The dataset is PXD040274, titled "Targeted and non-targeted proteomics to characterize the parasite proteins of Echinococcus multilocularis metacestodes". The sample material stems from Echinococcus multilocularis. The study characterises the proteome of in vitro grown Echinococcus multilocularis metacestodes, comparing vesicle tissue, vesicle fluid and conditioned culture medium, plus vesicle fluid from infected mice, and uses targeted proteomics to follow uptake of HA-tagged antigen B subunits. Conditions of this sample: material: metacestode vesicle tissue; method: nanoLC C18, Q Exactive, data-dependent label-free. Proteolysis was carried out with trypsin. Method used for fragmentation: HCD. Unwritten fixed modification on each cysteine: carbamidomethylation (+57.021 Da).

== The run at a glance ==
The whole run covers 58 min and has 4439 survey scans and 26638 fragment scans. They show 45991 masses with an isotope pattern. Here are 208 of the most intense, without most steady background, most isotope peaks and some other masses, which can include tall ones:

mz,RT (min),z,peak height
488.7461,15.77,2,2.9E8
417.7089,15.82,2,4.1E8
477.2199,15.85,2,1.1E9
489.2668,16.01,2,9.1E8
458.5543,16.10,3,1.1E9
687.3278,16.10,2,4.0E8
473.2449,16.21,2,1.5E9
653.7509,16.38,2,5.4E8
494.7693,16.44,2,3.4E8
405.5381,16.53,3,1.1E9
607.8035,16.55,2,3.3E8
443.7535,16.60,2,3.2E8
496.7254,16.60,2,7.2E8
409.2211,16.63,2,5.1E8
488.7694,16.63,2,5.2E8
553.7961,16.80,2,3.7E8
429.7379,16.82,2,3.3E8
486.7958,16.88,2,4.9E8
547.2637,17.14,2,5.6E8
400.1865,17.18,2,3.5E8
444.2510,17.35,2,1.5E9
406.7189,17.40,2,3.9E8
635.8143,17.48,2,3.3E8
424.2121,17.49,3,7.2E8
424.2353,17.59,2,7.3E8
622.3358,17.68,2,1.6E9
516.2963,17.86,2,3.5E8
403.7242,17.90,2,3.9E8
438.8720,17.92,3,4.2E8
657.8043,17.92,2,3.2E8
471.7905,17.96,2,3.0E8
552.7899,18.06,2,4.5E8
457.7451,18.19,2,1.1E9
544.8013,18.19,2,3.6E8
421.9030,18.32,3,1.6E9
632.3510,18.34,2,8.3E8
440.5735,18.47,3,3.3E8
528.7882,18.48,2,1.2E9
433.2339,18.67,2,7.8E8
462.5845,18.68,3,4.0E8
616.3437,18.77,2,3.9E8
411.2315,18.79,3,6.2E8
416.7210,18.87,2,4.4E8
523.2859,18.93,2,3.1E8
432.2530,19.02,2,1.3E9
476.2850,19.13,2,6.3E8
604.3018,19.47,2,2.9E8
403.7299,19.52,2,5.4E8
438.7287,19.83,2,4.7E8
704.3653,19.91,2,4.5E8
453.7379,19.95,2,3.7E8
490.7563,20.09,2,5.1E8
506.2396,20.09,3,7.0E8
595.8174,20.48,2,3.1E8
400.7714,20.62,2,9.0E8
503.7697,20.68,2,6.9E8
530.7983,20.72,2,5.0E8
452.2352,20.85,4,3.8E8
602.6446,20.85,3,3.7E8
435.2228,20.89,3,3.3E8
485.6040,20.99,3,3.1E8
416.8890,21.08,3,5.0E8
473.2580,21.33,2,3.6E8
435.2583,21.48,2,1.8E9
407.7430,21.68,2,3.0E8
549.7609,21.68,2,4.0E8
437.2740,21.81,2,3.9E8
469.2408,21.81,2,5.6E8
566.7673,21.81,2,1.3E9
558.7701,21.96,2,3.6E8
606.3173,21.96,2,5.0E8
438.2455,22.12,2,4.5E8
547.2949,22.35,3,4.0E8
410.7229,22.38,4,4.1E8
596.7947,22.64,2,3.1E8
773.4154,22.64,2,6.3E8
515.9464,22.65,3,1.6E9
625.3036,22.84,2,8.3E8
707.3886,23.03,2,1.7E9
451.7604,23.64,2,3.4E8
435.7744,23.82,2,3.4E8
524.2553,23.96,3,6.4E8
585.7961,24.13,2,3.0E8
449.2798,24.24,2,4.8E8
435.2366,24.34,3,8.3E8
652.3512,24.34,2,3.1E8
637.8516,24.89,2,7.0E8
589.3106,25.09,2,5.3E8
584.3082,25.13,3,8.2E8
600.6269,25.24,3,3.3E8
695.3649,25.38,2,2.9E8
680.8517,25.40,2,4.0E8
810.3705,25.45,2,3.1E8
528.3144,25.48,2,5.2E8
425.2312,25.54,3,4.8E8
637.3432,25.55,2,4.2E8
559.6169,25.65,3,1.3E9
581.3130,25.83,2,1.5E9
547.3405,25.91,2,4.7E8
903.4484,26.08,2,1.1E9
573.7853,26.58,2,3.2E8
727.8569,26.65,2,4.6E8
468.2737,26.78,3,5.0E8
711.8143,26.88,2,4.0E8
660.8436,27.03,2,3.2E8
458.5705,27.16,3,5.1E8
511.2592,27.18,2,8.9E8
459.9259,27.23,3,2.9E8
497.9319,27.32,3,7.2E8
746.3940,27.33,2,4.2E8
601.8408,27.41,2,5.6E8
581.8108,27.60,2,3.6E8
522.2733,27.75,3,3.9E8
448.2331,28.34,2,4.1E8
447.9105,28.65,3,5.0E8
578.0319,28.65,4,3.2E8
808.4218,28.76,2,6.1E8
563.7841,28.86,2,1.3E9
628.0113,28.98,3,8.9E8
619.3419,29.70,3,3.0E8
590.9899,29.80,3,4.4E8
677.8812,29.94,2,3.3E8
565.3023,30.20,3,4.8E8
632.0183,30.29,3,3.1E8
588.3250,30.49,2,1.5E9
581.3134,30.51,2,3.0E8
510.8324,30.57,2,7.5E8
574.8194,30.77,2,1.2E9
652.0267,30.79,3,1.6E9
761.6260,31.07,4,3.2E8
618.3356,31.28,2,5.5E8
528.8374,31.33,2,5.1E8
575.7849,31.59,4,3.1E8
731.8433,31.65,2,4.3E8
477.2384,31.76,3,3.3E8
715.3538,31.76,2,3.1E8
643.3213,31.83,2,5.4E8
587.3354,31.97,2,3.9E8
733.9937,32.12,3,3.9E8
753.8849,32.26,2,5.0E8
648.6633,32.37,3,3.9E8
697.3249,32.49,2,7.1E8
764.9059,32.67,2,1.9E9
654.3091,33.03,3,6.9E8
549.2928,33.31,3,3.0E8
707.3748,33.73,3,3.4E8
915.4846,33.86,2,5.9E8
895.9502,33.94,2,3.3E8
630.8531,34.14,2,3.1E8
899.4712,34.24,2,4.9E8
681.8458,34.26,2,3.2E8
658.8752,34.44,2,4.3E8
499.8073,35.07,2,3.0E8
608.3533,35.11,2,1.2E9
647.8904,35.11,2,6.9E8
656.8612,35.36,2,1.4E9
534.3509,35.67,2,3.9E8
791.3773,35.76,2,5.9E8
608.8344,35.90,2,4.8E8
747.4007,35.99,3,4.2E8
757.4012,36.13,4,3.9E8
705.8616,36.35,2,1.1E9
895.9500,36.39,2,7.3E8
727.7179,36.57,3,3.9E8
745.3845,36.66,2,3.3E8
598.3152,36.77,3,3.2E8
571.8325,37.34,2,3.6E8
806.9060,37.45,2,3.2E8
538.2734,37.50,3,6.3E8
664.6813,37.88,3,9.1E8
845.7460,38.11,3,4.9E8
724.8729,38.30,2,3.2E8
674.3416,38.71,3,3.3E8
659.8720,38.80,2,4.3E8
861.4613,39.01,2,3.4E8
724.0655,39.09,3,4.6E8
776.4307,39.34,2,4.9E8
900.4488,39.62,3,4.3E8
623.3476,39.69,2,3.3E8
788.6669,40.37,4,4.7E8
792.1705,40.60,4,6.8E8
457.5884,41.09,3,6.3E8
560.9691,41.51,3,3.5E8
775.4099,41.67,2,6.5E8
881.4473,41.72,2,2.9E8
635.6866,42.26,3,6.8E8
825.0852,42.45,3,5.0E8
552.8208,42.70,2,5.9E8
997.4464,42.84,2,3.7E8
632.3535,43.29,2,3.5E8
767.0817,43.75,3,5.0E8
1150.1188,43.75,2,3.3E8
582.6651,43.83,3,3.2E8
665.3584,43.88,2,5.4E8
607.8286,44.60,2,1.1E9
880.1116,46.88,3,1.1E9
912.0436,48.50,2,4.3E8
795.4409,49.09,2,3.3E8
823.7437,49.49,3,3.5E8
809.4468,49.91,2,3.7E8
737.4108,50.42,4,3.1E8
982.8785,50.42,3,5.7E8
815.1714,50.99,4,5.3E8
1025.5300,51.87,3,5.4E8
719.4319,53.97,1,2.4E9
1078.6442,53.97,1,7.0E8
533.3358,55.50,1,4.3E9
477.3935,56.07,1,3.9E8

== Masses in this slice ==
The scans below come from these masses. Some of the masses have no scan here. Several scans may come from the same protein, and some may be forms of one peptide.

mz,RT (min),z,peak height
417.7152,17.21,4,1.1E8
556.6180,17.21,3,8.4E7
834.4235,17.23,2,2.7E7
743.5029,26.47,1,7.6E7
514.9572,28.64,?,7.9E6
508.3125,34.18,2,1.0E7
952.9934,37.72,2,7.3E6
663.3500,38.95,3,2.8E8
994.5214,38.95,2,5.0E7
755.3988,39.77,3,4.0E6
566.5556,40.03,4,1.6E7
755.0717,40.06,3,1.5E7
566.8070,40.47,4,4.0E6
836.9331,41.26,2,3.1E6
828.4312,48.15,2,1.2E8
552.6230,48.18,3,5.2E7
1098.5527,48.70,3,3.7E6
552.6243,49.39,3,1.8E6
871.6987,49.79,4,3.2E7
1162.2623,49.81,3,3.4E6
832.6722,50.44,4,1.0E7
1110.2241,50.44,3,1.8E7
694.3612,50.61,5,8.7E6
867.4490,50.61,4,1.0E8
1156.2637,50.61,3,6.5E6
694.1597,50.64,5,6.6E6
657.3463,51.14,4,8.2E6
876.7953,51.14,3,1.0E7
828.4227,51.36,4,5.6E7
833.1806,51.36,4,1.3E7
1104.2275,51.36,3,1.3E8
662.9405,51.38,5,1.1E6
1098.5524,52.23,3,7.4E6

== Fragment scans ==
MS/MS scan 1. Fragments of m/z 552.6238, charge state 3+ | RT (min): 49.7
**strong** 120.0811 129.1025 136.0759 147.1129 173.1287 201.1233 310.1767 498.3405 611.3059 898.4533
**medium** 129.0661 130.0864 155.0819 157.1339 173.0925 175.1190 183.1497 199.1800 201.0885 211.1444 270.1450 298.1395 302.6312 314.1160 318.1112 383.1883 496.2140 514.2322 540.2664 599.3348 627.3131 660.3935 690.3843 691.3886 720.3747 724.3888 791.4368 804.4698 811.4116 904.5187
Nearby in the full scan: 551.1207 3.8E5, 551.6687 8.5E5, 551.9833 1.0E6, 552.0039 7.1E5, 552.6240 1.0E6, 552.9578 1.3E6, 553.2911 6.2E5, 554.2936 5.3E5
Matched peaks:
  147.1129 y1
  310.1767 y2
  540.2664 y4
  611.3059 y5
  724.3888 y6
  898.4533 y8
  201.0885 b2
  129.1025 y1-H2O
  130.0864 y1-NH3
  314.1160 b3-H2O
  514.2322 b5-H2O
  627.3131 b6-H2O
  173.0925 a2
  136.0759 immonium Y
Matches:
1. EAMLSIISSLATEYK [near certain, 99%]
Protein: Sj ts4 protein (EmuJ_000393000, A0A068XWY5)

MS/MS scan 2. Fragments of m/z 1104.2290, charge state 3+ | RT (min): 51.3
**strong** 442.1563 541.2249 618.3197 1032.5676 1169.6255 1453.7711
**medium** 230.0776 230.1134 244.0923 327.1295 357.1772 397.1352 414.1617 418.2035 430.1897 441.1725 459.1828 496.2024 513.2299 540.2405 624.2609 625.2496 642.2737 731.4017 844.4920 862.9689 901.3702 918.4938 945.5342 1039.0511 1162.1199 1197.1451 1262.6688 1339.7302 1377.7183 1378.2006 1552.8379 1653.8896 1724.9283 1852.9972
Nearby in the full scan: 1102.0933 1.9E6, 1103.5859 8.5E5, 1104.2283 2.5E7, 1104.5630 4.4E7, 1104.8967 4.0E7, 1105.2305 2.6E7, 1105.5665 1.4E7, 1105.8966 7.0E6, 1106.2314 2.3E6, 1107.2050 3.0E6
Matched peaks:
  418.2035 y3
  618.3197 y5
  731.4017 y6
  844.4920 y7
  945.5342 y8
  1032.5676 y9
  1169.6255 y10
  1339.7302 y12
  1453.7711 y13
  1552.8379 y14
  1653.8896 y15
  1724.9283 y16
  862.9689 y16²⁺
  1852.9972 y17
  1197.1451 y22²⁺
  1262.6688 y23²⁺
  230.1134 b2
  459.1828 b4
  1039.0511 y19-NH3²⁺
  327.1295 b3-H2O
  441.1725 b4-H2O
  442.1563 b4-NH3
  540.2405 b5-H2O
  541.2249 b5-NH3
  642.2737 b6-NH3
  901.3702 b8-NH3
  230.0776 internal-DN
  244.0923 internal-DQ
  357.1772 internal-IDQ
  430.1897 internal-TDNV
Matches:
1. QTDNVTQMAIDQLQATVNGLHSTLLSLNER [near certain, 99%]
Protein: Sj ts4 protein (EmuJ_000393000, A0A068XWY5)

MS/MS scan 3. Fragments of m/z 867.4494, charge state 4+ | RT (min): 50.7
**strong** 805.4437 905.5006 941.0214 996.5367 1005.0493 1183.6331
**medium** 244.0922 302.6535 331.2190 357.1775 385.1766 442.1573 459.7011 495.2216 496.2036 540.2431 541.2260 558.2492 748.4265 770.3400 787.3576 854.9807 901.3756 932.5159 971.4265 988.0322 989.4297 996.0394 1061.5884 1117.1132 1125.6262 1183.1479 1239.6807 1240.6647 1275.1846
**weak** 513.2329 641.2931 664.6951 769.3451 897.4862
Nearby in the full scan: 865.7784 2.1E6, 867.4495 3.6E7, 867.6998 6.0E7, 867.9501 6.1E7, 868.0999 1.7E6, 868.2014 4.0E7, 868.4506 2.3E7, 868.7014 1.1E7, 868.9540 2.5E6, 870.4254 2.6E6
Matched peaks:
  331.2190 y2
  748.4265 y13²⁺
  805.4437 y14²⁺
  854.9807 y15²⁺
  905.5006 y16²⁺
  941.0214 y17²⁺
  1005.0493 y18²⁺
  1061.5884 y19²⁺
  1125.6262 y20²⁺
  1183.1479 y21²⁺
  1239.6807 y22²⁺
  1275.1846 y23²⁺
  558.2492 b5
  787.3576 b7
  989.4297 b9
  932.5159 y17-NH3²⁺
  996.0394 y18-H2O²⁺
  996.5367 y18-NH3²⁺
  1117.1132 y20-NH3²⁺
  442.1573 b4-NH3
  540.2431 b5-H2O
  541.2260 b5-NH3
  641.2931 b6-H2O
  769.3451 b7-H2O
  770.3400 b7-NH3
  901.3756 b8-NH3
  971.4265 b9-H2O
  244.0922 internal-DQ
  357.1775 internal-IDQ
Matches:
1. QTDNVTQMAIDQLQATVNGLHSTLLSLNERR [very likely, 90%]
Protein: Sj ts4 protein (EmuJ_000393000, A0A068XWY5)

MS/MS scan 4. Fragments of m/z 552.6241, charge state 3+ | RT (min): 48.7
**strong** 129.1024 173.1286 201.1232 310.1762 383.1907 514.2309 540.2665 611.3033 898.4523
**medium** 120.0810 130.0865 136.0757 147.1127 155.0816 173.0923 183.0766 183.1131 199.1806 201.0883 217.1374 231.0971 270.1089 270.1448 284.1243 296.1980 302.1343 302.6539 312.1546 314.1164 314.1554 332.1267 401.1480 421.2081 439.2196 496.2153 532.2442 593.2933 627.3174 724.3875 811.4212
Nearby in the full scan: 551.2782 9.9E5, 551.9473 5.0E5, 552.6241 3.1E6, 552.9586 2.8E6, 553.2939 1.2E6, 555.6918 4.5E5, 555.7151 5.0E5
The same precursor as scan 1. Recurring here: that scan's b2, y1, y2, y4, y5, y6 and y8.
Matched peaks:
  147.1127 y1
  310.1762 y2
  439.2196 y3
  540.2665 y4
  611.3033 y5
  724.3875 y6
  811.4212 y7
  898.4523 y8
  201.0883 b2
  332.1267 b3
  532.2442 b5
  129.1024 y1-H2O
  130.0865 y1-NH3
  421.2081 y3-H2O
  593.2933 y5-H2O
  183.0766 b2-H2O
  314.1164 b3-H2O
  514.2309 b5-H2O
  627.3174 b6-H2O
  173.0923 a2
  173.1286 internal-LS-CO
  183.1131 internal-LS-H2O
  201.1232 internal-LS
  231.0971 internal-TE
  284.1243 internal-ATE-H2O
  302.1343 internal-ATE
  136.0757 immonium Y
Matches:
1. EAMLSIISSLATEYK [near certain, 99%]
Protein: Sj ts4 protein (EmuJ_000393000, A0A068XWY5)

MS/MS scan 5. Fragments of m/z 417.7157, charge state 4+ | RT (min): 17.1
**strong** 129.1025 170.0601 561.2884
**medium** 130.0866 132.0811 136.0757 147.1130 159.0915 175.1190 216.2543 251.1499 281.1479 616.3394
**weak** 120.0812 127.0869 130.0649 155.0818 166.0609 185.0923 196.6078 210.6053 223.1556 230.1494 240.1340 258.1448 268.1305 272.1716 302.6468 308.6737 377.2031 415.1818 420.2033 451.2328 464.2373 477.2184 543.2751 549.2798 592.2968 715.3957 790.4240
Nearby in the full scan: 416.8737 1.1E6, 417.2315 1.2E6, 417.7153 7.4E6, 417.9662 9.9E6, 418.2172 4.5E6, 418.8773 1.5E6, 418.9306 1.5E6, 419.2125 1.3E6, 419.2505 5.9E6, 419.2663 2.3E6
Matched peaks:
  147.1130 y1
  377.2031 y3
  464.2373 y4
  561.2884 y5
  281.1479 y5²⁺
  790.4240 y7
  129.1025 y1-H2O
  130.0866 y1-NH3
  258.1448 y2-H2O
  543.2751 y5-H2O
  451.2328 y8-H2O²⁺
  415.1818 internal-PSTE
  159.0915 immonium W
Matches:
1. WLHGPSAETKPSTEK [very likely, 90%]
Protein: Sj ts4 protein (EmuJ_000393000, A0A068XWY5)

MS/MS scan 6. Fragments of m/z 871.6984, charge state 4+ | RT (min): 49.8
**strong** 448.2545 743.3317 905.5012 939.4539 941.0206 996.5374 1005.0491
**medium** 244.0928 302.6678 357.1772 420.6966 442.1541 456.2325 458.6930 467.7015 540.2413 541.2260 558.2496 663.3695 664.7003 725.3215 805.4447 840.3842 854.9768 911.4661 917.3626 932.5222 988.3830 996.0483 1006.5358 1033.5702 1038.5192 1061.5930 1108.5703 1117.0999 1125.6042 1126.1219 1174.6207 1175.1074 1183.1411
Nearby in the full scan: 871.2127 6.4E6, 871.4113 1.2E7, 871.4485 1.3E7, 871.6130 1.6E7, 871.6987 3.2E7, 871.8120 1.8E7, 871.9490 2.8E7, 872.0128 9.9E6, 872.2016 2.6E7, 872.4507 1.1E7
Matched peaks:
  663.3695 y11²⁺
  805.4447 y14²⁺
  854.9768 y15²⁺
  905.5012 y16²⁺
  941.0206 y17²⁺
  1005.0491 y18²⁺
  1061.5930 y19²⁺
  1183.1411 y21²⁺
  558.2496 b5
  996.0483 y18-H2O²⁺
  996.5374 y18-NH3²⁺
  1117.0999 y20-NH3²⁺
  1174.6207 y21-NH3²⁺
  442.1541 b4-NH3
  540.2413 b5-H2O
  541.2260 b5-NH3
  917.3626 b8-NH3
  244.0928 internal-DQ
  357.1772 internal-IDQ
Matches:
1. QTDNVTQM(ox)AIDQLQATVNGLHSTLLSLNERR picked at isotope +1 [very likely, 90%]
Protein: Sj ts4 protein (EmuJ_000393000, A0A068XWY5)

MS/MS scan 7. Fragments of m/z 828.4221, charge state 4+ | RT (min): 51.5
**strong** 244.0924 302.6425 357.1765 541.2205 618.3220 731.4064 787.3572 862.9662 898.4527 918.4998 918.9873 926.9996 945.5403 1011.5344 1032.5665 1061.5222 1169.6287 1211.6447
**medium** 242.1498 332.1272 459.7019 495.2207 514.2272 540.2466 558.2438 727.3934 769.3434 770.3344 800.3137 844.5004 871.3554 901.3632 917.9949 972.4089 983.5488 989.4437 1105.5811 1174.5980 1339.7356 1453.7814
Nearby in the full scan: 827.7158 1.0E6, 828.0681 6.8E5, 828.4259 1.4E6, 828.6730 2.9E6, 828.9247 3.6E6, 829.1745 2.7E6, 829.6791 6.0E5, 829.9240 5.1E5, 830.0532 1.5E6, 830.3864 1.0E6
The same neutral mass as scan 2, in a different charge state and at about the same time. Shared peaks include that scan's y6, y7, y8, y9, y10, y12, y13 and y16²⁺.
Matched peaks:
  618.3220 y5
  731.4064 y6
  844.5004 y7
  945.5403 y8
  1032.5665 y9
  1169.6287 y10
  1339.7356 y12
  1453.7814 y13
  727.3934 y13²⁺
  862.9662 y16²⁺
  926.9996 y17²⁺
  983.5488 y18²⁺
  558.2438 b5
  787.3572 b7
  989.4437 b9
  917.9949 y17-H2O²⁺
  918.4998 y17-NH3²⁺
  540.2466 b5-H2O
  541.2205 b5-NH3
  769.3434 b7-H2O
  770.3344 b7-NH3
  901.3632 b8-NH3
  972.4089 b9-NH3
  242.1498 internal-QL
  244.0924 internal-DQ
  357.1765 internal-IDQ
Matches:
1. QTDNVTQMAIDQLQATVNGLHSTLLSLNER [near certain, 99%]
Protein: Sj ts4 protein (EmuJ_000393000, A0A068XWY5)

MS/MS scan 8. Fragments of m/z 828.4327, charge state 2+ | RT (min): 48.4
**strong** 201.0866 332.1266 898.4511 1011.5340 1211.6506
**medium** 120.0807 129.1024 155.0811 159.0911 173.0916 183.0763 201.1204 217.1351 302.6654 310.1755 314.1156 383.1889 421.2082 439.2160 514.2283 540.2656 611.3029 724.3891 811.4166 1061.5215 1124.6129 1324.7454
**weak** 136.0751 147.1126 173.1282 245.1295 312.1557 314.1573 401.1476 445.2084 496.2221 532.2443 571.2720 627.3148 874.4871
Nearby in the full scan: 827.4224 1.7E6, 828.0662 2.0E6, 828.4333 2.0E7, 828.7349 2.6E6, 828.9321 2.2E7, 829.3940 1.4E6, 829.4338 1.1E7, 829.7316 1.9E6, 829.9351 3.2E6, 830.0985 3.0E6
The same neutral mass as scan 4, at another charge and at about the same time. The peaks in common include scan 4's y1, y2, y3, y4, y5, y6, y7 and y8.
Matched peaks:
  147.1126 y1
  310.1755 y2
  439.2160 y3
  540.2656 y4
  611.3029 y5
  724.3891 y6
  811.4166 y7
  898.4511 y8
  1011.5340 y9
  1124.6129 y10
  1211.6506 y11
  1324.7454 y12
  201.0866 b2
  332.1266 b3
  445.2084 b4
  532.2443 b5
  129.1024 y1-H2O
  421.2082 y3-H2O
  183.0763 b2-H2O
  314.1156 b3-H2O
  514.2283 b5-H2O
  627.3148 b6-H2O
  173.0916 a2
  217.1351 internal-ML-CO
  245.1295 internal-ML
  136.0751 immonium Y
Matches:
1. EAMLSIISSLATEYK [near certain, 99%]
Protein: Sj ts4 protein (EmuJ_000393000, A0A068XWY5)

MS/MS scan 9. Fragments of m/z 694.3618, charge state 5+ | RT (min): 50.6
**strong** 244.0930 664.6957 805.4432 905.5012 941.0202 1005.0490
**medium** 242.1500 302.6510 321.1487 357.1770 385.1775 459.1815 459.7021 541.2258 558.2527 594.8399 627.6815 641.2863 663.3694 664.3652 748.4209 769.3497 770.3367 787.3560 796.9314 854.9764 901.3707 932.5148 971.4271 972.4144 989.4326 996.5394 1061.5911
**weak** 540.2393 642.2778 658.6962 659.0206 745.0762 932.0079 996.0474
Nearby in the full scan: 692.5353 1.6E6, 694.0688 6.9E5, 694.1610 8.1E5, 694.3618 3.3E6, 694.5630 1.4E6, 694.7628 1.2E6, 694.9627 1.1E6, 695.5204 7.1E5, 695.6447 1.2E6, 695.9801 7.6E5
Matched peaks:
  594.8399 y10²⁺
  663.3694 y11²⁺
  748.4209 y13²⁺
  805.4432 y14²⁺
  854.9764 y15²⁺
  905.5012 y16²⁺
  941.0202 y17²⁺
  627.6815 y17³⁺
  1005.0490 y18²⁺
  1061.5911 y19²⁺
  459.1815 b4
  558.2527 b5
  787.3560 b7
  989.4326 b9
  796.9314 y14-NH3²⁺
  932.0079 y17-H2O²⁺
  932.5148 y17-NH3²⁺
  996.0474 y18-H2O²⁺
  996.5394 y18-NH3²⁺
  540.2393 b5-H2O
  541.2258 b5-NH3
  641.2863 b6-H2O
  642.2778 b6-NH3
  769.3497 b7-H2O
  770.3367 b7-NH3
  901.3707 b8-NH3
  971.4271 b9-H2O
  972.4144 b9-NH3
  242.1500 internal-QL
  244.0930 internal-DQ
  357.1770 internal-IDQ
Matches:
1. QTDNVTQMAIDQLQATVNGLHSTLLSLNERR picked at isotope +1 [very likely, 90%]
Protein: Sj ts4 protein (EmuJ_000393000, A0A068XWY5)

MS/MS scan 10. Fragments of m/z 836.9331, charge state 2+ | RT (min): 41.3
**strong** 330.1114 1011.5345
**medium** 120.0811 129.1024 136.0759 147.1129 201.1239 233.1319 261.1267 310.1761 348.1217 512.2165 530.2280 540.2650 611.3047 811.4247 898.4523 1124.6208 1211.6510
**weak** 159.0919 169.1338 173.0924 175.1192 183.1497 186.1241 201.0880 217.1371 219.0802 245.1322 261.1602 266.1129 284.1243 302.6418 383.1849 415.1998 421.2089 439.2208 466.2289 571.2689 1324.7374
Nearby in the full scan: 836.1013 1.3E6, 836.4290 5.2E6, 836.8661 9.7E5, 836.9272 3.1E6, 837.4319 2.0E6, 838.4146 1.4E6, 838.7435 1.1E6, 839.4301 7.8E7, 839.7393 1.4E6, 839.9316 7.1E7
Matched peaks:
  147.1129 y1
  310.1761 y2
  439.2208 y3
  540.2650 y4
  611.3047 y5
  811.4247 y7
  898.4523 y8
  1011.5345 y9
  1124.6208 y10
  1211.6510 y11
  1324.7374 y12
  201.0880 b2
  348.1217 b3
  129.1024 y1-H2O
  421.2089 y3-H2O
  284.1243 b3-CH4SO
  330.1114 b3-H2O
  530.2280 b5-H2O
  173.0924 a2
  201.1239 internal-LS
  219.0802 internal-AM(ox)
  233.1319 internal-M(ox)L-CO
  261.1267 internal-M(ox)L
  136.0759 immonium Y
Matches:
1. EAM(ox)LSIISSLATEYK picked at isotope +1 [near certain, 99%]
Protein: Sj ts4 protein (EmuJ_000393000, A0A068XWY5)

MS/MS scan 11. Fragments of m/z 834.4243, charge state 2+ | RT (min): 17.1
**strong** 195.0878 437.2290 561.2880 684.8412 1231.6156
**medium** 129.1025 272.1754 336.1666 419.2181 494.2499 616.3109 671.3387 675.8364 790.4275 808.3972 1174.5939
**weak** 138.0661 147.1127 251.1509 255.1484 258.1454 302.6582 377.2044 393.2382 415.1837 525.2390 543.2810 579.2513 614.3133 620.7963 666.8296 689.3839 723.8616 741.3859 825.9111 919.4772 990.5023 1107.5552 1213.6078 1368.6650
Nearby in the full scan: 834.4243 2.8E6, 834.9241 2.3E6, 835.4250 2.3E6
The same neutral mass as scan 5, in a different charge state and at about the same time. Recurring here: scan 5's y1, y3, y5 and y7.
Matched peaks:
  147.1127 y1
  377.2044 y3
  561.2880 y5
  689.3839 y6
  790.4275 y7
  919.4772 y8
  990.5023 y9
  1174.5939 y11
  1231.6156 y12
  616.3109 y12²⁺
  1368.6650 y13
  684.8412 y13²⁺
  741.3859 y14²⁺
  437.2290 b3
  494.2499 b4
  1107.5552 b10
  129.1025 y1-H2O
  258.1454 y2-H2O
  543.2810 y5-H2O
  1213.6078 y12-H2O
  675.8364 y13-H2O²⁺
  419.2181 b3-H2O
  272.1754 a2
  825.9111 precursor-NH3²⁺
  195.0878 internal-HG
  251.1509 internal-LH
  415.1837 internal-PSTE
  614.3133 internal-PSAETK
Matches:
1. WLHGPSAETKPSTEK [near certain, 99%]
Protein: Sj ts4 protein (EmuJ_000393000, A0A068XWY5)

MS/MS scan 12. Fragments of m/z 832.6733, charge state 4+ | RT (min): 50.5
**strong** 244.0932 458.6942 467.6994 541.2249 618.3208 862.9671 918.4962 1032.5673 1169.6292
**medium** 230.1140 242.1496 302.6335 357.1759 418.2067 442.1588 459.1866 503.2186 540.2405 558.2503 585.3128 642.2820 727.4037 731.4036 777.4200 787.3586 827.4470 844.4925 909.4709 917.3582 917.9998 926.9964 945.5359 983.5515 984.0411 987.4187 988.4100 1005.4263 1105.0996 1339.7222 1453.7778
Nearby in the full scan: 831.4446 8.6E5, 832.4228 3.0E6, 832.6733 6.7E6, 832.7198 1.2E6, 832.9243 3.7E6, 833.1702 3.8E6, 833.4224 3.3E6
Matched peaks:
  418.2067 y3
  618.3208 y5
  731.4036 y6
  844.4925 y7
  945.5359 y8
  1032.5673 y9
  1169.6292 y10
  585.3128 y10²⁺
  1339.7222 y12
  1453.7778 y13
  727.4037 y13²⁺
  827.4470 y15²⁺
  862.9671 y16²⁺
  926.9964 y17²⁺
  983.5515 y18²⁺
  1105.0996 y20²⁺
  230.1140 b2
  459.1866 b4
  558.2503 b5
  787.3586 b7
  1005.4263 b9
  917.9998 y17-H2O²⁺
  918.4962 y17-NH3²⁺
  442.1588 b4-NH3
  540.2405 b5-H2O
  541.2249 b5-NH3
  642.2820 b6-NH3
  917.3582 b8-NH3
  987.4187 b9-H2O
  988.4100 b9-NH3
  242.1496 internal-QL
  244.0932 internal-DQ
  357.1759 internal-IDQ
Matches:
1. QTDNVTQM(ox)AIDQLQATVNGLHSTLLSLNER picked at isotope +1 [near certain, 99%]
Protein: Sj ts4 protein (EmuJ_000393000, A0A068XWY5)

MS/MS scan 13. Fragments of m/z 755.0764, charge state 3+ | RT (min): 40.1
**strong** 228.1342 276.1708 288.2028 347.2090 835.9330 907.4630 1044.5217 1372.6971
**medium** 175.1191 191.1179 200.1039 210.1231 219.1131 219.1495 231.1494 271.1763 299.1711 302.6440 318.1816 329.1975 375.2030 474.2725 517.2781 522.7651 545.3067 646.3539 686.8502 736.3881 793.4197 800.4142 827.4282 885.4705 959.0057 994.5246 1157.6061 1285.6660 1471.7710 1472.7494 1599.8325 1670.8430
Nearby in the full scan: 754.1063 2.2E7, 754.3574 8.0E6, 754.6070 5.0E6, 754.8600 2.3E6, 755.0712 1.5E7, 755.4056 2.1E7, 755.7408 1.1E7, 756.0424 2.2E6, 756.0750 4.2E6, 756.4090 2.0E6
Matched peaks:
  175.1191 y1
  288.2028 y2
  545.3067 y4
  646.3539 y5
  793.4197 y6
  907.4630 y7
  1044.5217 y8
  522.7651 y8²⁺
  1157.6061 y9
  1285.6660 y10
  1372.6971 y11
  686.8502 y11²⁺
  1471.7710 y12
  736.3881 y12²⁺
  1599.8325 y14
  800.4142 y14²⁺
  1670.8430 y15
  835.9330 y15²⁺
  885.4705 y16²⁺
  959.0057 y17²⁺
  994.5246 y18²⁺
  276.1708 b2
  347.2090 b3
  271.1763 y2-NH3
  827.4282 y15-NH3²⁺
  329.1975 b3-H2O
  191.1179 internal-AF-CO
  200.1039 internal-AGA
  219.1131 internal-AF
  228.1342 internal-VAG
  299.1711 internal-VAGA
  318.1816 internal-AFV
  375.2030 internal-FVAG
Matches:
1. FKAFVAGAVSQLHNFTQELR [very likely, 90%]
Protein: Sj ts4 protein (EmuJ_000393000, A0A068XWY5)

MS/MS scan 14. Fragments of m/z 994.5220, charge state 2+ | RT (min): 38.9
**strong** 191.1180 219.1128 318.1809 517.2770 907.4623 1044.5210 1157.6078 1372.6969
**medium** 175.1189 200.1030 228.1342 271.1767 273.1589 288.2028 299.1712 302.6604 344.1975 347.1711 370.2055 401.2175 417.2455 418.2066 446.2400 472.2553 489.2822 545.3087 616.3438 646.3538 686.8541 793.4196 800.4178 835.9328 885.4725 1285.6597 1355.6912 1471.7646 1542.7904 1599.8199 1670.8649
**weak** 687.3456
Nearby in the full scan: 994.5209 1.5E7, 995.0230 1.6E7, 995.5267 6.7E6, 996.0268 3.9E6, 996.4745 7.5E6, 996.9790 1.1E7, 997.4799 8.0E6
Relative to scan 13, this peptide measures about 275.18 Da lighter. Shared peaks include scan 13's y11, y11²⁺, y12, y14, y14²⁺, y15, y15²⁺ and y16²⁺.
Matched peaks:
  175.1189 y1
  288.2028 y2
  417.2455 y3
  545.3087 y4
  646.3538 y5
  793.4196 y6
  907.4623 y7
  1044.5210 y8
  1157.6078 y9
  1285.6597 y10
  1372.6969 y11
  686.8541 y11²⁺
  1471.7646 y12
  1542.7904 y13
  1599.8199 y14
  800.4178 y14²⁺
  1670.8649 y15
  835.9328 y15²⁺
  885.4725 y16²⁺
  219.1128 b2
  318.1809 b3
  446.2400 b5
  517.2770 b6
  616.3438 b7
  271.1767 y2-NH3
  191.1180 a2
  489.2822 a6
  200.1030 internal-AGA
  228.1342 internal-VAG
  299.1712 internal-VAGA
Matches:
1. AFVAGAVSQLHNFTQELR [near certain, 99%]
Protein: Sj ts4 protein (EmuJ_000393000, A0A068XWY5)

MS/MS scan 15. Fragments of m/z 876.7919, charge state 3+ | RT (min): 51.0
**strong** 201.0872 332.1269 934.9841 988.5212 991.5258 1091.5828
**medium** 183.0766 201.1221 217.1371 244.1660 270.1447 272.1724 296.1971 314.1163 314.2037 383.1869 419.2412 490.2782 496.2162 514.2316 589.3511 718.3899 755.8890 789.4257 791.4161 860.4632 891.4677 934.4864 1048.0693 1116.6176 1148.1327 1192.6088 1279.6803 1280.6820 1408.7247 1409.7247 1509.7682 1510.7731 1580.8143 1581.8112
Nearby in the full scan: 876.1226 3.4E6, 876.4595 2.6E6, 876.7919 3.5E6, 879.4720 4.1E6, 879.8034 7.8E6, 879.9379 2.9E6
Matched peaks:
  272.1724 y2
  419.2412 y3
  490.2782 y4
  589.3511 y5
  718.3899 y6
  789.4257 y7
  860.4632 y8
  988.5212 y9
  1279.6803 y11
  1408.7247 y12
  1580.8143 y14
  934.4864 y17²⁺
  201.0872 b2
  332.1269 b3
  1509.7682 b14
  183.0766 b2-H2O
  314.1163 b3-H2O
  514.2316 b5-H2O
  201.1221 internal-LS
  934.9841 y17²⁺ isotope
  1280.6820 y11 isotope
  1409.7247 y12 isotope
  1510.7731 b14 isotope
  1581.8112 y14 isotope
Matches:
1. EAMLSIISSLATEYKQAAEVAFPR picked at isotope +3 [very likely, 85%]
2. EAMLSIISSLATEYKQ(deam)AAEVAFPR picked at isotope +2 [long shot, 10%]
Either deamidation, or the instrument picked a heavier isotope.
Protein: Sj ts4 protein (EmuJ_000393000, A0A068XWY5)

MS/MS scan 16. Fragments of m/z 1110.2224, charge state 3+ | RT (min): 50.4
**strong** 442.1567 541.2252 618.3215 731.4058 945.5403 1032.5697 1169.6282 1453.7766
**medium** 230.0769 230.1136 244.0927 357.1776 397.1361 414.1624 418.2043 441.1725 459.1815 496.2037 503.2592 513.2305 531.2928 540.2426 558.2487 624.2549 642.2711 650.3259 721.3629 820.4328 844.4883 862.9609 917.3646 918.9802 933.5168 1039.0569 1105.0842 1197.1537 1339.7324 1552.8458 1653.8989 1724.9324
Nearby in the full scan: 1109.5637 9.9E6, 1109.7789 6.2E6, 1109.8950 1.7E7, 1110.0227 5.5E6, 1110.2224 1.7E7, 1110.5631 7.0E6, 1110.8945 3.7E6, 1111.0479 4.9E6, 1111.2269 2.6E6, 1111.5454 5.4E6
Matched peaks:
  418.2043 y3
  531.2928 y4
  618.3215 y5
  731.4058 y6
  844.4883 y7
  945.5403 y8
  1032.5697 y9
  1169.6282 y10
  1339.7324 y12
  1453.7766 y13
  1552.8458 y14
  1653.8989 y15
  1724.9324 y16
  862.9609 y16²⁺
  1105.0842 y20²⁺
  1197.1537 y22²⁺
  230.1136 b2
  459.1815 b4
  558.2487 b5
  1039.0569 y19-NH3²⁺
  441.1725 b4-H2O
  442.1567 b4-NH3
  540.2426 b5-H2O
  541.2252 b5-NH3
  642.2711 b6-NH3
  917.3646 b8-H2O
  230.0769 internal-DN
  244.0927 internal-DQ
  357.1776 internal-IDQ
Matches:
1. QTDNVTQ(deam)M(ox)AIDQLQATVNGLHSTLLSLNER picked at isotope +1 [toss-up, 50%]
2. QTDNVTQM(ox)AIDQLQATVNGLHSTLLSLNER picked at isotope +2 [long shot, 35%]
Either deamidation, or the instrument picked a heavier isotope.
Protein: Sj ts4 protein (EmuJ_000393000, A0A068XWY5)

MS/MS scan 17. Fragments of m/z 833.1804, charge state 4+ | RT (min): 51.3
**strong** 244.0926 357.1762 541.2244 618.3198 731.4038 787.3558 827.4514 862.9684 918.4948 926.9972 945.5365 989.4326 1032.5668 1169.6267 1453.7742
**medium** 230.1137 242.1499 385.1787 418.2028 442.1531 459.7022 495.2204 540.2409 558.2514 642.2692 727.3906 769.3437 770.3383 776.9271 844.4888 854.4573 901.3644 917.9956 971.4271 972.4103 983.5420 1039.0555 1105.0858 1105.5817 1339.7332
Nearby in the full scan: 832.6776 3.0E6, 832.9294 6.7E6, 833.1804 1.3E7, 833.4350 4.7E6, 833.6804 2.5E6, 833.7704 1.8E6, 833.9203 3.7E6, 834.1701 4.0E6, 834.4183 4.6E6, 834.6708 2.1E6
Matched peaks:
  418.2028 y3
  618.3198 y5
  731.4038 y6
  844.4888 y7
  945.5365 y8
  1032.5668 y9
  1169.6267 y10
  1339.7332 y12
  1453.7742 y13
  727.3906 y13²⁺
  776.9271 y14²⁺
  827.4514 y15²⁺
  862.9684 y16²⁺
  926.9972 y17²⁺
  983.5420 y18²⁺
  1105.0858 y20²⁺
  230.1137 b2
  558.2514 b5
  787.3558 b7
  854.4573 y16-NH3²⁺
  917.9956 y17-H2O²⁺
  1039.0555 y19-NH3²⁺
  442.1531 b4-NH3
  540.2409 b5-H2O
  541.2244 b5-NH3
  642.2692 b6-NH3
  769.3437 b7-H2O
  770.3383 b7-NH3
  242.1499 internal-QL
  244.0926 internal-DQ
  357.1762 internal-IDQ
  918.4948 y17-H2O²⁺ isotope
  1105.5817 y20²⁺ isotope
Matches:
1. QTDNVTQM(ox)AIDQLQATVNGLHSTLLSLNER picked at isotope +3 [very likely, 90%]
Protein: Sj ts4 protein (EmuJ_000393000, A0A068XWY5)

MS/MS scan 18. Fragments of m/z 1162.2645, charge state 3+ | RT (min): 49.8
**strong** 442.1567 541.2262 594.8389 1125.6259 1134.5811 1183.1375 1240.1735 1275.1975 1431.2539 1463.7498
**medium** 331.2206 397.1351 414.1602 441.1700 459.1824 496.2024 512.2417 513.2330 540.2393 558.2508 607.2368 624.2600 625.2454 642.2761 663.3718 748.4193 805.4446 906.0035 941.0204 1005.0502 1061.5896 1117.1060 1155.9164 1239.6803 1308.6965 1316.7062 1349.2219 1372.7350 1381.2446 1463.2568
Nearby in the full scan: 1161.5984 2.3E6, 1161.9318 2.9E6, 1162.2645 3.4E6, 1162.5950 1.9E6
Matched peaks:
  331.2206 y2
  594.8389 y10²⁺
  663.3718 y11²⁺
  748.4193 y13²⁺
  805.4446 y14²⁺
  941.0204 y17²⁺
  1005.0502 y18²⁺
  1061.5896 y19²⁺
  1125.6259 y20²⁺
  1183.1375 y21²⁺
  1239.6803 y22²⁺
  1275.1975 y23²⁺
  1463.2568 y26²⁺
  459.1824 b4
  558.2508 b5
  1308.6965 y11-NH3
  1117.1060 y20-NH3²⁺
  441.1700 b4-H2O
  442.1567 b4-NH3
  540.2393 b5-H2O
  541.2262 b5-NH3
  642.2761 b6-NH3
  1155.9164 precursor-NH3³⁺
  1240.1735 y22²⁺ isotope
  1463.7498 y26²⁺ isotope
Matches:
1. QTDNVTQM(ox)AIDQLQATVNGLHSTLLSLNERR picked at isotope +2 [very likely, 90%]
Protein: Sj ts4 protein (EmuJ_000393000, A0A068XWY5)

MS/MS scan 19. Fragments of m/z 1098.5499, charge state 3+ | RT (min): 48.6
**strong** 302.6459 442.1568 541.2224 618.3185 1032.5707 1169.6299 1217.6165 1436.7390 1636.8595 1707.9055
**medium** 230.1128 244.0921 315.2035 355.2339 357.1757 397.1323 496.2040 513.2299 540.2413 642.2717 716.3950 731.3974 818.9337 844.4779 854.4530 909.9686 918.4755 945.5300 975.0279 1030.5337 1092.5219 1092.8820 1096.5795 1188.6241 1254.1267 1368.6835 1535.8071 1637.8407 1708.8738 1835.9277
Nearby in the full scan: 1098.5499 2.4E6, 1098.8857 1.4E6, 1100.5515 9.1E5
Compared with scan 7, the neutral mass is about 17.03 Da lighter. Shared peaks include scan 7's y5, y6, y8, y9 and y10. Shifted by that mass: that scan's b5 to 541.2224.
Matched peaks:
  618.3185 y5
  731.3974 y6
  844.4779 y7
  945.5300 y8
  1032.5707 y9
  1169.6299 y10
  442.1568 b4
  541.2224 b5
  642.2717 b6
  1436.7390 y13-NH3
  1535.8071 y14-NH3
  1636.8595 y15-NH3
  818.9337 y15-NH3²⁺
  1707.9055 y16-NH3
  854.4530 y16-NH3²⁺
  1835.9277 y17-NH3
  918.4755 y17-NH3²⁺
  975.0279 y18-NH3²⁺
  1096.5795 y20-NH3²⁺
  1188.6241 y22-NH3²⁺
  1254.1267 y23-NH3²⁺
  1368.6835 y25-NH3²⁺
  513.2299 a5
  1092.8820 precursor-NH3³⁺
  230.1128 internal-TQ
  244.0921 internal-DQ
  357.1757 internal-IDQ
Matches:
1. (pyro)-QTDNVTQMAIDQLQATVNGLHSTLLSLNER [very likely, 90%]
Protein: Sj ts4 protein (EmuJ_000393000, A0A068XWY5)

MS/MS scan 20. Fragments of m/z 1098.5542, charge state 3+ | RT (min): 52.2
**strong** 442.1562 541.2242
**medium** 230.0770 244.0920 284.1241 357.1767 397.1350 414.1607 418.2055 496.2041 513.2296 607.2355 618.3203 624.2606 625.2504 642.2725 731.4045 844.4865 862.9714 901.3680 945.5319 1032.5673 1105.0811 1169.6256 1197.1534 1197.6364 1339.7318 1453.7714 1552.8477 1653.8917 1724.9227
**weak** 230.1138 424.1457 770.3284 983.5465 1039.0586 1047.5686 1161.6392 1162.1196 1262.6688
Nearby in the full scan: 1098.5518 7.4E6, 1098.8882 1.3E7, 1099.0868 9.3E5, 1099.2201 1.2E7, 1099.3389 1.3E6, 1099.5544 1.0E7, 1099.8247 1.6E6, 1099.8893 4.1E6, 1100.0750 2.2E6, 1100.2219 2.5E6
The same precursor as scan 19, but 4 min later. Recurring here: that scan's b5, b6, y5, y6, y7, y8, y9 and y10.
Matched peaks:
  418.2055 y3
  618.3203 y5
  731.4045 y6
  844.4865 y7
  945.5319 y8
  1032.5673 y9
  1169.6256 y10
  1339.7318 y12
  1453.7714 y13
  1552.8477 y14
  1653.8917 y15
  1724.9227 y16
  862.9714 y16²⁺
  983.5465 y18²⁺
  1047.5686 y19²⁺
  1105.0811 y20²⁺
  1161.6392 y21²⁺
  1197.1534 y22²⁺
  1262.6688 y23²⁺
  442.1562 b4
  541.2242 b5
  642.2725 b6
  770.3284 b7
  901.3680 b8
  1039.0586 y19-NH3²⁺
  424.1457 b4-H2O
  624.2606 b6-H2O
  625.2504 b6-NH3
  414.1607 a4
  513.2296 a5
  230.0770 internal-DN
  230.1138 internal-TQ
  244.0920 internal-DQ
  357.1767 internal-IDQ
Matches:
1. (pyro)-QTDNVTQMAIDQLQATVNGLHSTLLSLNER [near certain, 99%]
Protein: Sj ts4 protein (EmuJ_000393000, A0A068XWY5)

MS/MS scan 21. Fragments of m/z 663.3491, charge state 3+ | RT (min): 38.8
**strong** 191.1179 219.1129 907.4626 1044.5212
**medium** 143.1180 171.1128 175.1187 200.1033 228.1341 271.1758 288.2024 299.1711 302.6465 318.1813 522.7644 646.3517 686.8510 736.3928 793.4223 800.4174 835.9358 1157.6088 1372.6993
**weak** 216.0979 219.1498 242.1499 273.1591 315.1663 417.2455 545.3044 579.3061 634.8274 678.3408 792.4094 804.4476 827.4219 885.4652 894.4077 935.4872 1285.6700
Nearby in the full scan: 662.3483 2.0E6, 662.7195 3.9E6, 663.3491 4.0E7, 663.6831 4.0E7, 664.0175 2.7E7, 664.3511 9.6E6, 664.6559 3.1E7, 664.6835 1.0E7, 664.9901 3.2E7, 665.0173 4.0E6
The same neutral mass as scan 14, in a different charge state and at about the same time. Recurring here: that scan's y8, y9, y10, y11, y11²⁺, y14²⁺, y15²⁺ and y16²⁺.
Matched peaks:
  175.1187 y1
  288.2024 y2
  417.2455 y3
  545.3044 y4
  273.1591 y4²⁺
  646.3517 y5
  793.4223 y6
  907.4626 y7
  1044.5212 y8
  522.7644 y8²⁺
  1157.6088 y9
  579.3061 y9²⁺
  1285.6700 y10
  1372.6993 y11
  686.8510 y11²⁺
  736.3928 y12²⁺
  800.4174 y14²⁺
  835.9358 y15²⁺
  885.4652 y16²⁺
  219.1129 b2
  318.1813 b3
  271.1758 y2-NH3
  315.1663 y5-NH3²⁺
  634.8274 y10-NH3²⁺
  678.3408 y11-NH3²⁺
  827.4219 y15-NH3²⁺
  191.1179 a2
  143.1180 internal-VA-CO
  171.1128 internal-VA
  200.1033 internal-AGA
  216.0979 internal-SQ
  228.1341 internal-VAG
  242.1499 internal-QL
  299.1711 internal-VAGA
Matches:
1. AFVAGAVSQLHNFTQELR [near certain, 99%]
Protein: Sj ts4 protein (EmuJ_000393000, A0A068XWY5)

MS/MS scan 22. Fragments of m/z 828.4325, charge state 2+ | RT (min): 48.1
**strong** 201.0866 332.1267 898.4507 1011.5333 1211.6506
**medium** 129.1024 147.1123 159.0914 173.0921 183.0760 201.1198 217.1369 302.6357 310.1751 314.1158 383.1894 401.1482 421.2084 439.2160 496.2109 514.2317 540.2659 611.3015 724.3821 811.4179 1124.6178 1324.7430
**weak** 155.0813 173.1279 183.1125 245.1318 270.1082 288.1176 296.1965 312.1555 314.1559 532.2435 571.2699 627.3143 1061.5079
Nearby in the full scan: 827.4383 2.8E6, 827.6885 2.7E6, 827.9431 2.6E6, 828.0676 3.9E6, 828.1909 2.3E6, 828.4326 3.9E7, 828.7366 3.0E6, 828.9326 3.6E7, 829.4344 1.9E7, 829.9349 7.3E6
The same neutral mass as scan 4, at another charge. The peaks in common include scan 4's y1, y2, y3, y4, y5, y6, y7 and y8.
Matched peaks:
  147.1123 y1
  310.1751 y2
  439.2160 y3
  540.2659 y4
  611.3015 y5
  724.3821 y6
  811.4179 y7
  898.4507 y8
  1011.5333 y9
  1124.6178 y10
  1211.6506 y11
  1324.7430 y12
  201.0866 b2
  332.1267 b3
  532.2435 b5
  129.1024 y1-H2O
  421.2084 y3-H2O
  183.0760 b2-H2O
  314.1158 b3-H2O
  514.2317 b5-H2O
  627.3143 b6-H2O
  173.0921 a2
  217.1369 internal-ML-CO
  245.1318 internal-ML
Matches:
1. EAMLSIISSLATEYK [near certain, 99%]
Protein: Sj ts4 protein (EmuJ_000393000, A0A068XWY5)

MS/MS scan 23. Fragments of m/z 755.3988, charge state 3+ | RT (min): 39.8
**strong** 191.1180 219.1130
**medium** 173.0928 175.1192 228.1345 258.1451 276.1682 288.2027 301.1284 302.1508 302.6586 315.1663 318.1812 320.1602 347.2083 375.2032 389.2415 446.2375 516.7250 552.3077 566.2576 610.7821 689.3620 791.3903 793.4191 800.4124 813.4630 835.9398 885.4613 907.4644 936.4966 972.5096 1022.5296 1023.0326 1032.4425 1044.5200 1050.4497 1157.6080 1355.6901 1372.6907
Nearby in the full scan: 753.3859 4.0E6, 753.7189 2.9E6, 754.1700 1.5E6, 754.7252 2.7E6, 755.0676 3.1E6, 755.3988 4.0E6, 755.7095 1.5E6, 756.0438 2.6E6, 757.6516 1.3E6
Matched peaks:
  175.1192 y1
  288.2027 y2
  793.4191 y6
  907.4644 y7
  1044.5200 y8
  1157.6080 y9
  1372.6907 y11
  800.4124 y14²⁺
  835.9398 y15²⁺
  885.4613 y16²⁺
  276.1682 b2
  347.2083 b3
  315.1663 y5-NH3²⁺
  1355.6901 y11-NH3
  228.1345 internal-VAG
  258.1451 internal-AVS
  318.1812 internal-AFV
  375.2032 internal-FVAG
Matches:
1. FKAFVAGAVSQLHNFTQELR picked at isotope +1 [very likely, 90%]
Protein: Sj ts4 protein (EmuJ_000393000, A0A068XWY5)

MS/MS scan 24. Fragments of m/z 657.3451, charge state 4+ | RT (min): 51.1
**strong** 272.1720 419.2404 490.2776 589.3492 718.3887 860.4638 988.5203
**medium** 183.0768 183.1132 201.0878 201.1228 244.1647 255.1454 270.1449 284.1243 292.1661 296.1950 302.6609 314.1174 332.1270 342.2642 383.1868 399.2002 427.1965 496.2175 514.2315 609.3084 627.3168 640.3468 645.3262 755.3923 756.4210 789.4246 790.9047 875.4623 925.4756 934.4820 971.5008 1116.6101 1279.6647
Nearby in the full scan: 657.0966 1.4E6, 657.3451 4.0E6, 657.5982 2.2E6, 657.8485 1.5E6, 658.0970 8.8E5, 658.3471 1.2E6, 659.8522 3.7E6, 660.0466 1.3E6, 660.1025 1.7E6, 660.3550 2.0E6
Matched peaks:
  272.1720 y2
  419.2404 y3
  490.2776 y4
  589.3492 y5
  718.3887 y6
  789.4246 y7
  860.4638 y8
  988.5203 y9
  1279.6647 y11
  640.3468 y11²⁺
  755.3923 y13²⁺
  790.9047 y14²⁺
  934.4820 y17²⁺
  201.0878 b2
  332.1270 b3
  645.3262 b6
  1116.6101 b11
  255.1454 y2-NH3
  971.5008 y9-NH3
  925.4756 y17-H2O²⁺
  183.0768 b2-H2O
  314.1174 b3-H2O
  427.1965 b4-H2O
  514.2315 b5-H2O
  627.3168 b6-H2O
  183.1132 internal-LS-H2O
  201.1228 internal-LS
  292.1661 internal-YK
Matches:
1. EAMLSIISSLATEYKQAAEVAFPR picked at isotope +1 [near certain, 99%]
Protein: Sj ts4 protein (EmuJ_000393000, A0A068XWY5)

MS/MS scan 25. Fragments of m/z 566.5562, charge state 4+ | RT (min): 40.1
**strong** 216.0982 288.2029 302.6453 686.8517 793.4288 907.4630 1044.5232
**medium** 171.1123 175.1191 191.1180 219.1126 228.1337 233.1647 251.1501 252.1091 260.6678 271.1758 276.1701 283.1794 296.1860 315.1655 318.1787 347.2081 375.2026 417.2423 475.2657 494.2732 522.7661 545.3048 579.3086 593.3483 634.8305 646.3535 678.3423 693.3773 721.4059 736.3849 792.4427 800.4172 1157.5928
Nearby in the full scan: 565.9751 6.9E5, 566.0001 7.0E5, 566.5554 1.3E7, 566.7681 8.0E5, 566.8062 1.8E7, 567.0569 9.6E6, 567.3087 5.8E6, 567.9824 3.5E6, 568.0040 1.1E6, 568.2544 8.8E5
Same neutral mass as scan 13, in a different charge state and at about the same time. Shared peaks include scan 13's y5, y6, y7, y8, y8²⁺, y11²⁺, y12²⁺ and y14²⁺.
Matched peaks:
  175.1191 y1
  288.2029 y2
  417.2423 y3
  545.3048 y4
  646.3535 y5
  793.4288 y6
  907.4630 y7
  1044.5232 y8
  522.7661 y8²⁺
  579.3086 y9²⁺
  686.8517 y11²⁺
  736.3849 y12²⁺
  800.4172 y14²⁺
  276.1701 b2
  347.2081 b3
  494.2732 b4
  593.3483 b5
  721.4059 b7
  792.4427 b8
  271.1758 y2-NH3
  315.1655 y5-NH3²⁺
  634.8305 y10-NH3²⁺
  678.3423 y11-NH3²⁺
  171.1123 internal-VA
  191.1180 internal-AF-CO
  216.0982 internal-SQ
  219.1126 internal-AF
  228.1337 internal-VAG
  251.1501 internal-LH
  252.1091 internal-HN
  318.1787 internal-AFV
  375.2026 internal-FVAG
Matches:
1. FKAFVAGAVSQLHNFTQELR [near certain, 99%]
Protein: Sj ts4 protein (EmuJ_000393000, A0A068XWY5)

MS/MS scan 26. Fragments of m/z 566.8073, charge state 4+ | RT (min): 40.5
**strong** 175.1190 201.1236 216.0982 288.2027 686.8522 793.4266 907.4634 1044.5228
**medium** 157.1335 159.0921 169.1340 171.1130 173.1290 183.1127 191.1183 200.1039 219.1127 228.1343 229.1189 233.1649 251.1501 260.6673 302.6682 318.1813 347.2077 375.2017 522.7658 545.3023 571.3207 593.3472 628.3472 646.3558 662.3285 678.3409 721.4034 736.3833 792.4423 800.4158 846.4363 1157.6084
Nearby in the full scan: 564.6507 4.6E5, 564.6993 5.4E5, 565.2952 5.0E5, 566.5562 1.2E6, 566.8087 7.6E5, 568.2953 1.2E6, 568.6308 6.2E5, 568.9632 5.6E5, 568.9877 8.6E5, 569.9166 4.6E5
Matched peaks:
  175.1190 y1
  288.2027 y2
  545.3023 y4
  646.3558 y5
  793.4266 y6
  907.4634 y7
  1044.5228 y8
  522.7658 y8²⁺
  1157.6084 y9
  686.8522 y11²⁺
  736.3833 y12²⁺
  800.4158 y14²⁺
  347.2077 b3
  593.3472 b5
  721.4034 b7
  792.4423 b8
  628.3472 y5-H2O
  678.3409 y11-NH3²⁺
  171.1130 internal-VA
  191.1183 internal-AF-CO
  200.1039 internal-AGA
  216.0982 internal-SQ
  219.1127 internal-AF
  228.1343 internal-VAG
  251.1501 internal-LH
  318.1813 internal-AFV
  375.2017 internal-FVAG
Matches:
1. FKAFVAGAVSQLHNFTQELR picked at isotope +1 [near certain, 99%]
Protein: Sj ts4 protein (EmuJ_000393000, A0A068XWY5)

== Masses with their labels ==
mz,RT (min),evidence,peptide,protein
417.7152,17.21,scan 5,WLHGPSAETKPSTEK,Sj ts4 protein (A0A068XWY5)
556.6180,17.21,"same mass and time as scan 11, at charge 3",WLHGPSAETKPSTEK,Sj ts4 protein (A0A068XWY5)
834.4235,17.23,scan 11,WLHGPSAETKPSTEK,Sj ts4 protein (A0A068XWY5)
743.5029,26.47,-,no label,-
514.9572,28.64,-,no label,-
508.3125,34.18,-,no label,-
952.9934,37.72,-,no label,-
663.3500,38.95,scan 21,AFVAGAVSQLHNFTQELR,Sj ts4 protein (A0A068XWY5)
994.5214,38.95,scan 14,AFVAGAVSQLHNFTQELR,Sj ts4 protein (A0A068XWY5)
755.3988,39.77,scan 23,FKAFVAGAVSQLHNFTQELR picked at isotope +1,Sj ts4 protein (A0A068XWY5)
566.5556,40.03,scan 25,FKAFVAGAVSQLHNFTQELR,Sj ts4 protein (A0A068XWY5)
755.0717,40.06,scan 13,FKAFVAGAVSQLHNFTQELR,Sj ts4 protein (A0A068XWY5)
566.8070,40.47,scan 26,FKAFVAGAVSQLHNFTQELR picked at isotope +1,Sj ts4 protein (A0A068XWY5)
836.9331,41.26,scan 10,EAM(ox)LSIISSLATEYK picked at isotope +1,Sj ts4 protein (A0A068XWY5)
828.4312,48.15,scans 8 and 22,EAMLSIISSLATEYK,Sj ts4 protein (A0A068XWY5)
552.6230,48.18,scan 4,EAMLSIISSLATEYK,Sj ts4 protein (A0A068XWY5)
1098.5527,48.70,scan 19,(pyro)-QTDNVTQMAIDQLQATVNGLHSTLLSLNER,Sj ts4 protein (A0A068XWY5)
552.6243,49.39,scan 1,EAMLSIISSLATEYK,Sj ts4 protein (A0A068XWY5)
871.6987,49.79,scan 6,QTDNVTQM(ox)AIDQLQATVNGLHSTLLSLNERR picked at isotope +1,Sj ts4 protein (A0A068XWY5)
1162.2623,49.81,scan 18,QTDNVTQM(ox)AIDQLQATVNGLHSTLLSLNERR picked at isotope +2,Sj ts4 protein (A0A068XWY5)
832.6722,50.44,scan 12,QTDNVTQM(ox)AIDQLQATVNGLHSTLLSLNER picked at isotope +1,Sj ts4 protein (A0A068XWY5)
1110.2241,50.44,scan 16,QTDNVTQ(deam)M(ox)AIDQLQATVNGLHSTLLSLNER picked at isotope +1 (uncertain),Sj ts4 protein (A0A068XWY5)
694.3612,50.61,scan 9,QTDNVTQMAIDQLQATVNGLHSTLLSLNERR picked at isotope +1,Sj ts4 protein (A0A068XWY5)
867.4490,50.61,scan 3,QTDNVTQMAIDQLQATVNGLHSTLLSLNERR,Sj ts4 protein (A0A068XWY5)
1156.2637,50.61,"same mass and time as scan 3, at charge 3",QTDNVTQMAIDQLQATVNGLHSTLLSLNERR,Sj ts4 protein (A0A068XWY5)
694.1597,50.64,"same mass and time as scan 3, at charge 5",QTDNVTQMAIDQLQATVNGLHSTLLSLNERR,Sj ts4 protein (A0A068XWY5)
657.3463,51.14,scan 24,EAMLSIISSLATEYKQAAEVAFPR picked at isotope +1,Sj ts4 protein (A0A068XWY5)
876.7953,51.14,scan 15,EAMLSIISSLATEYKQAAEVAFPR picked at isotope +3,Sj ts4 protein (A0A068XWY5)
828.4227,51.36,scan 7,QTDNVTQMAIDQLQATVNGLHSTLLSLNER,Sj ts4 protein (A0A068XWY5)
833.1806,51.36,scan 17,QTDNVTQM(ox)AIDQLQATVNGLHSTLLSLNER picked at isotope +3,Sj ts4 protein (A0A068XWY5)
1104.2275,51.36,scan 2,QTDNVTQMAIDQLQATVNGLHSTLLSLNER,Sj ts4 protein (A0A068XWY5)
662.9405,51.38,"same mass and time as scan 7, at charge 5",QTDNVTQMAIDQLQATVNGLHSTLLSLNER,Sj ts4 protein (A0A068XWY5)
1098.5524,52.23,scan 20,(pyro)-QTDNVTQMAIDQLQATVNGLHSTLLSLNER,Sj ts4 protein (A0A068XWY5)

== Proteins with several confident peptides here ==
- Scans 1, 2, 3, 4, 5, 6, 7, 8, 9, 10, 11, 12, 13, 14, 15, 16, 17, 18, 19, 20, 21, 22, 23, 24, 25 and 26: 7 peptides of Sj ts4 protein (EmuJ_000393000, A0A068XWY5). These scans cover residues 193-267 and 270-284 of its 316 residues.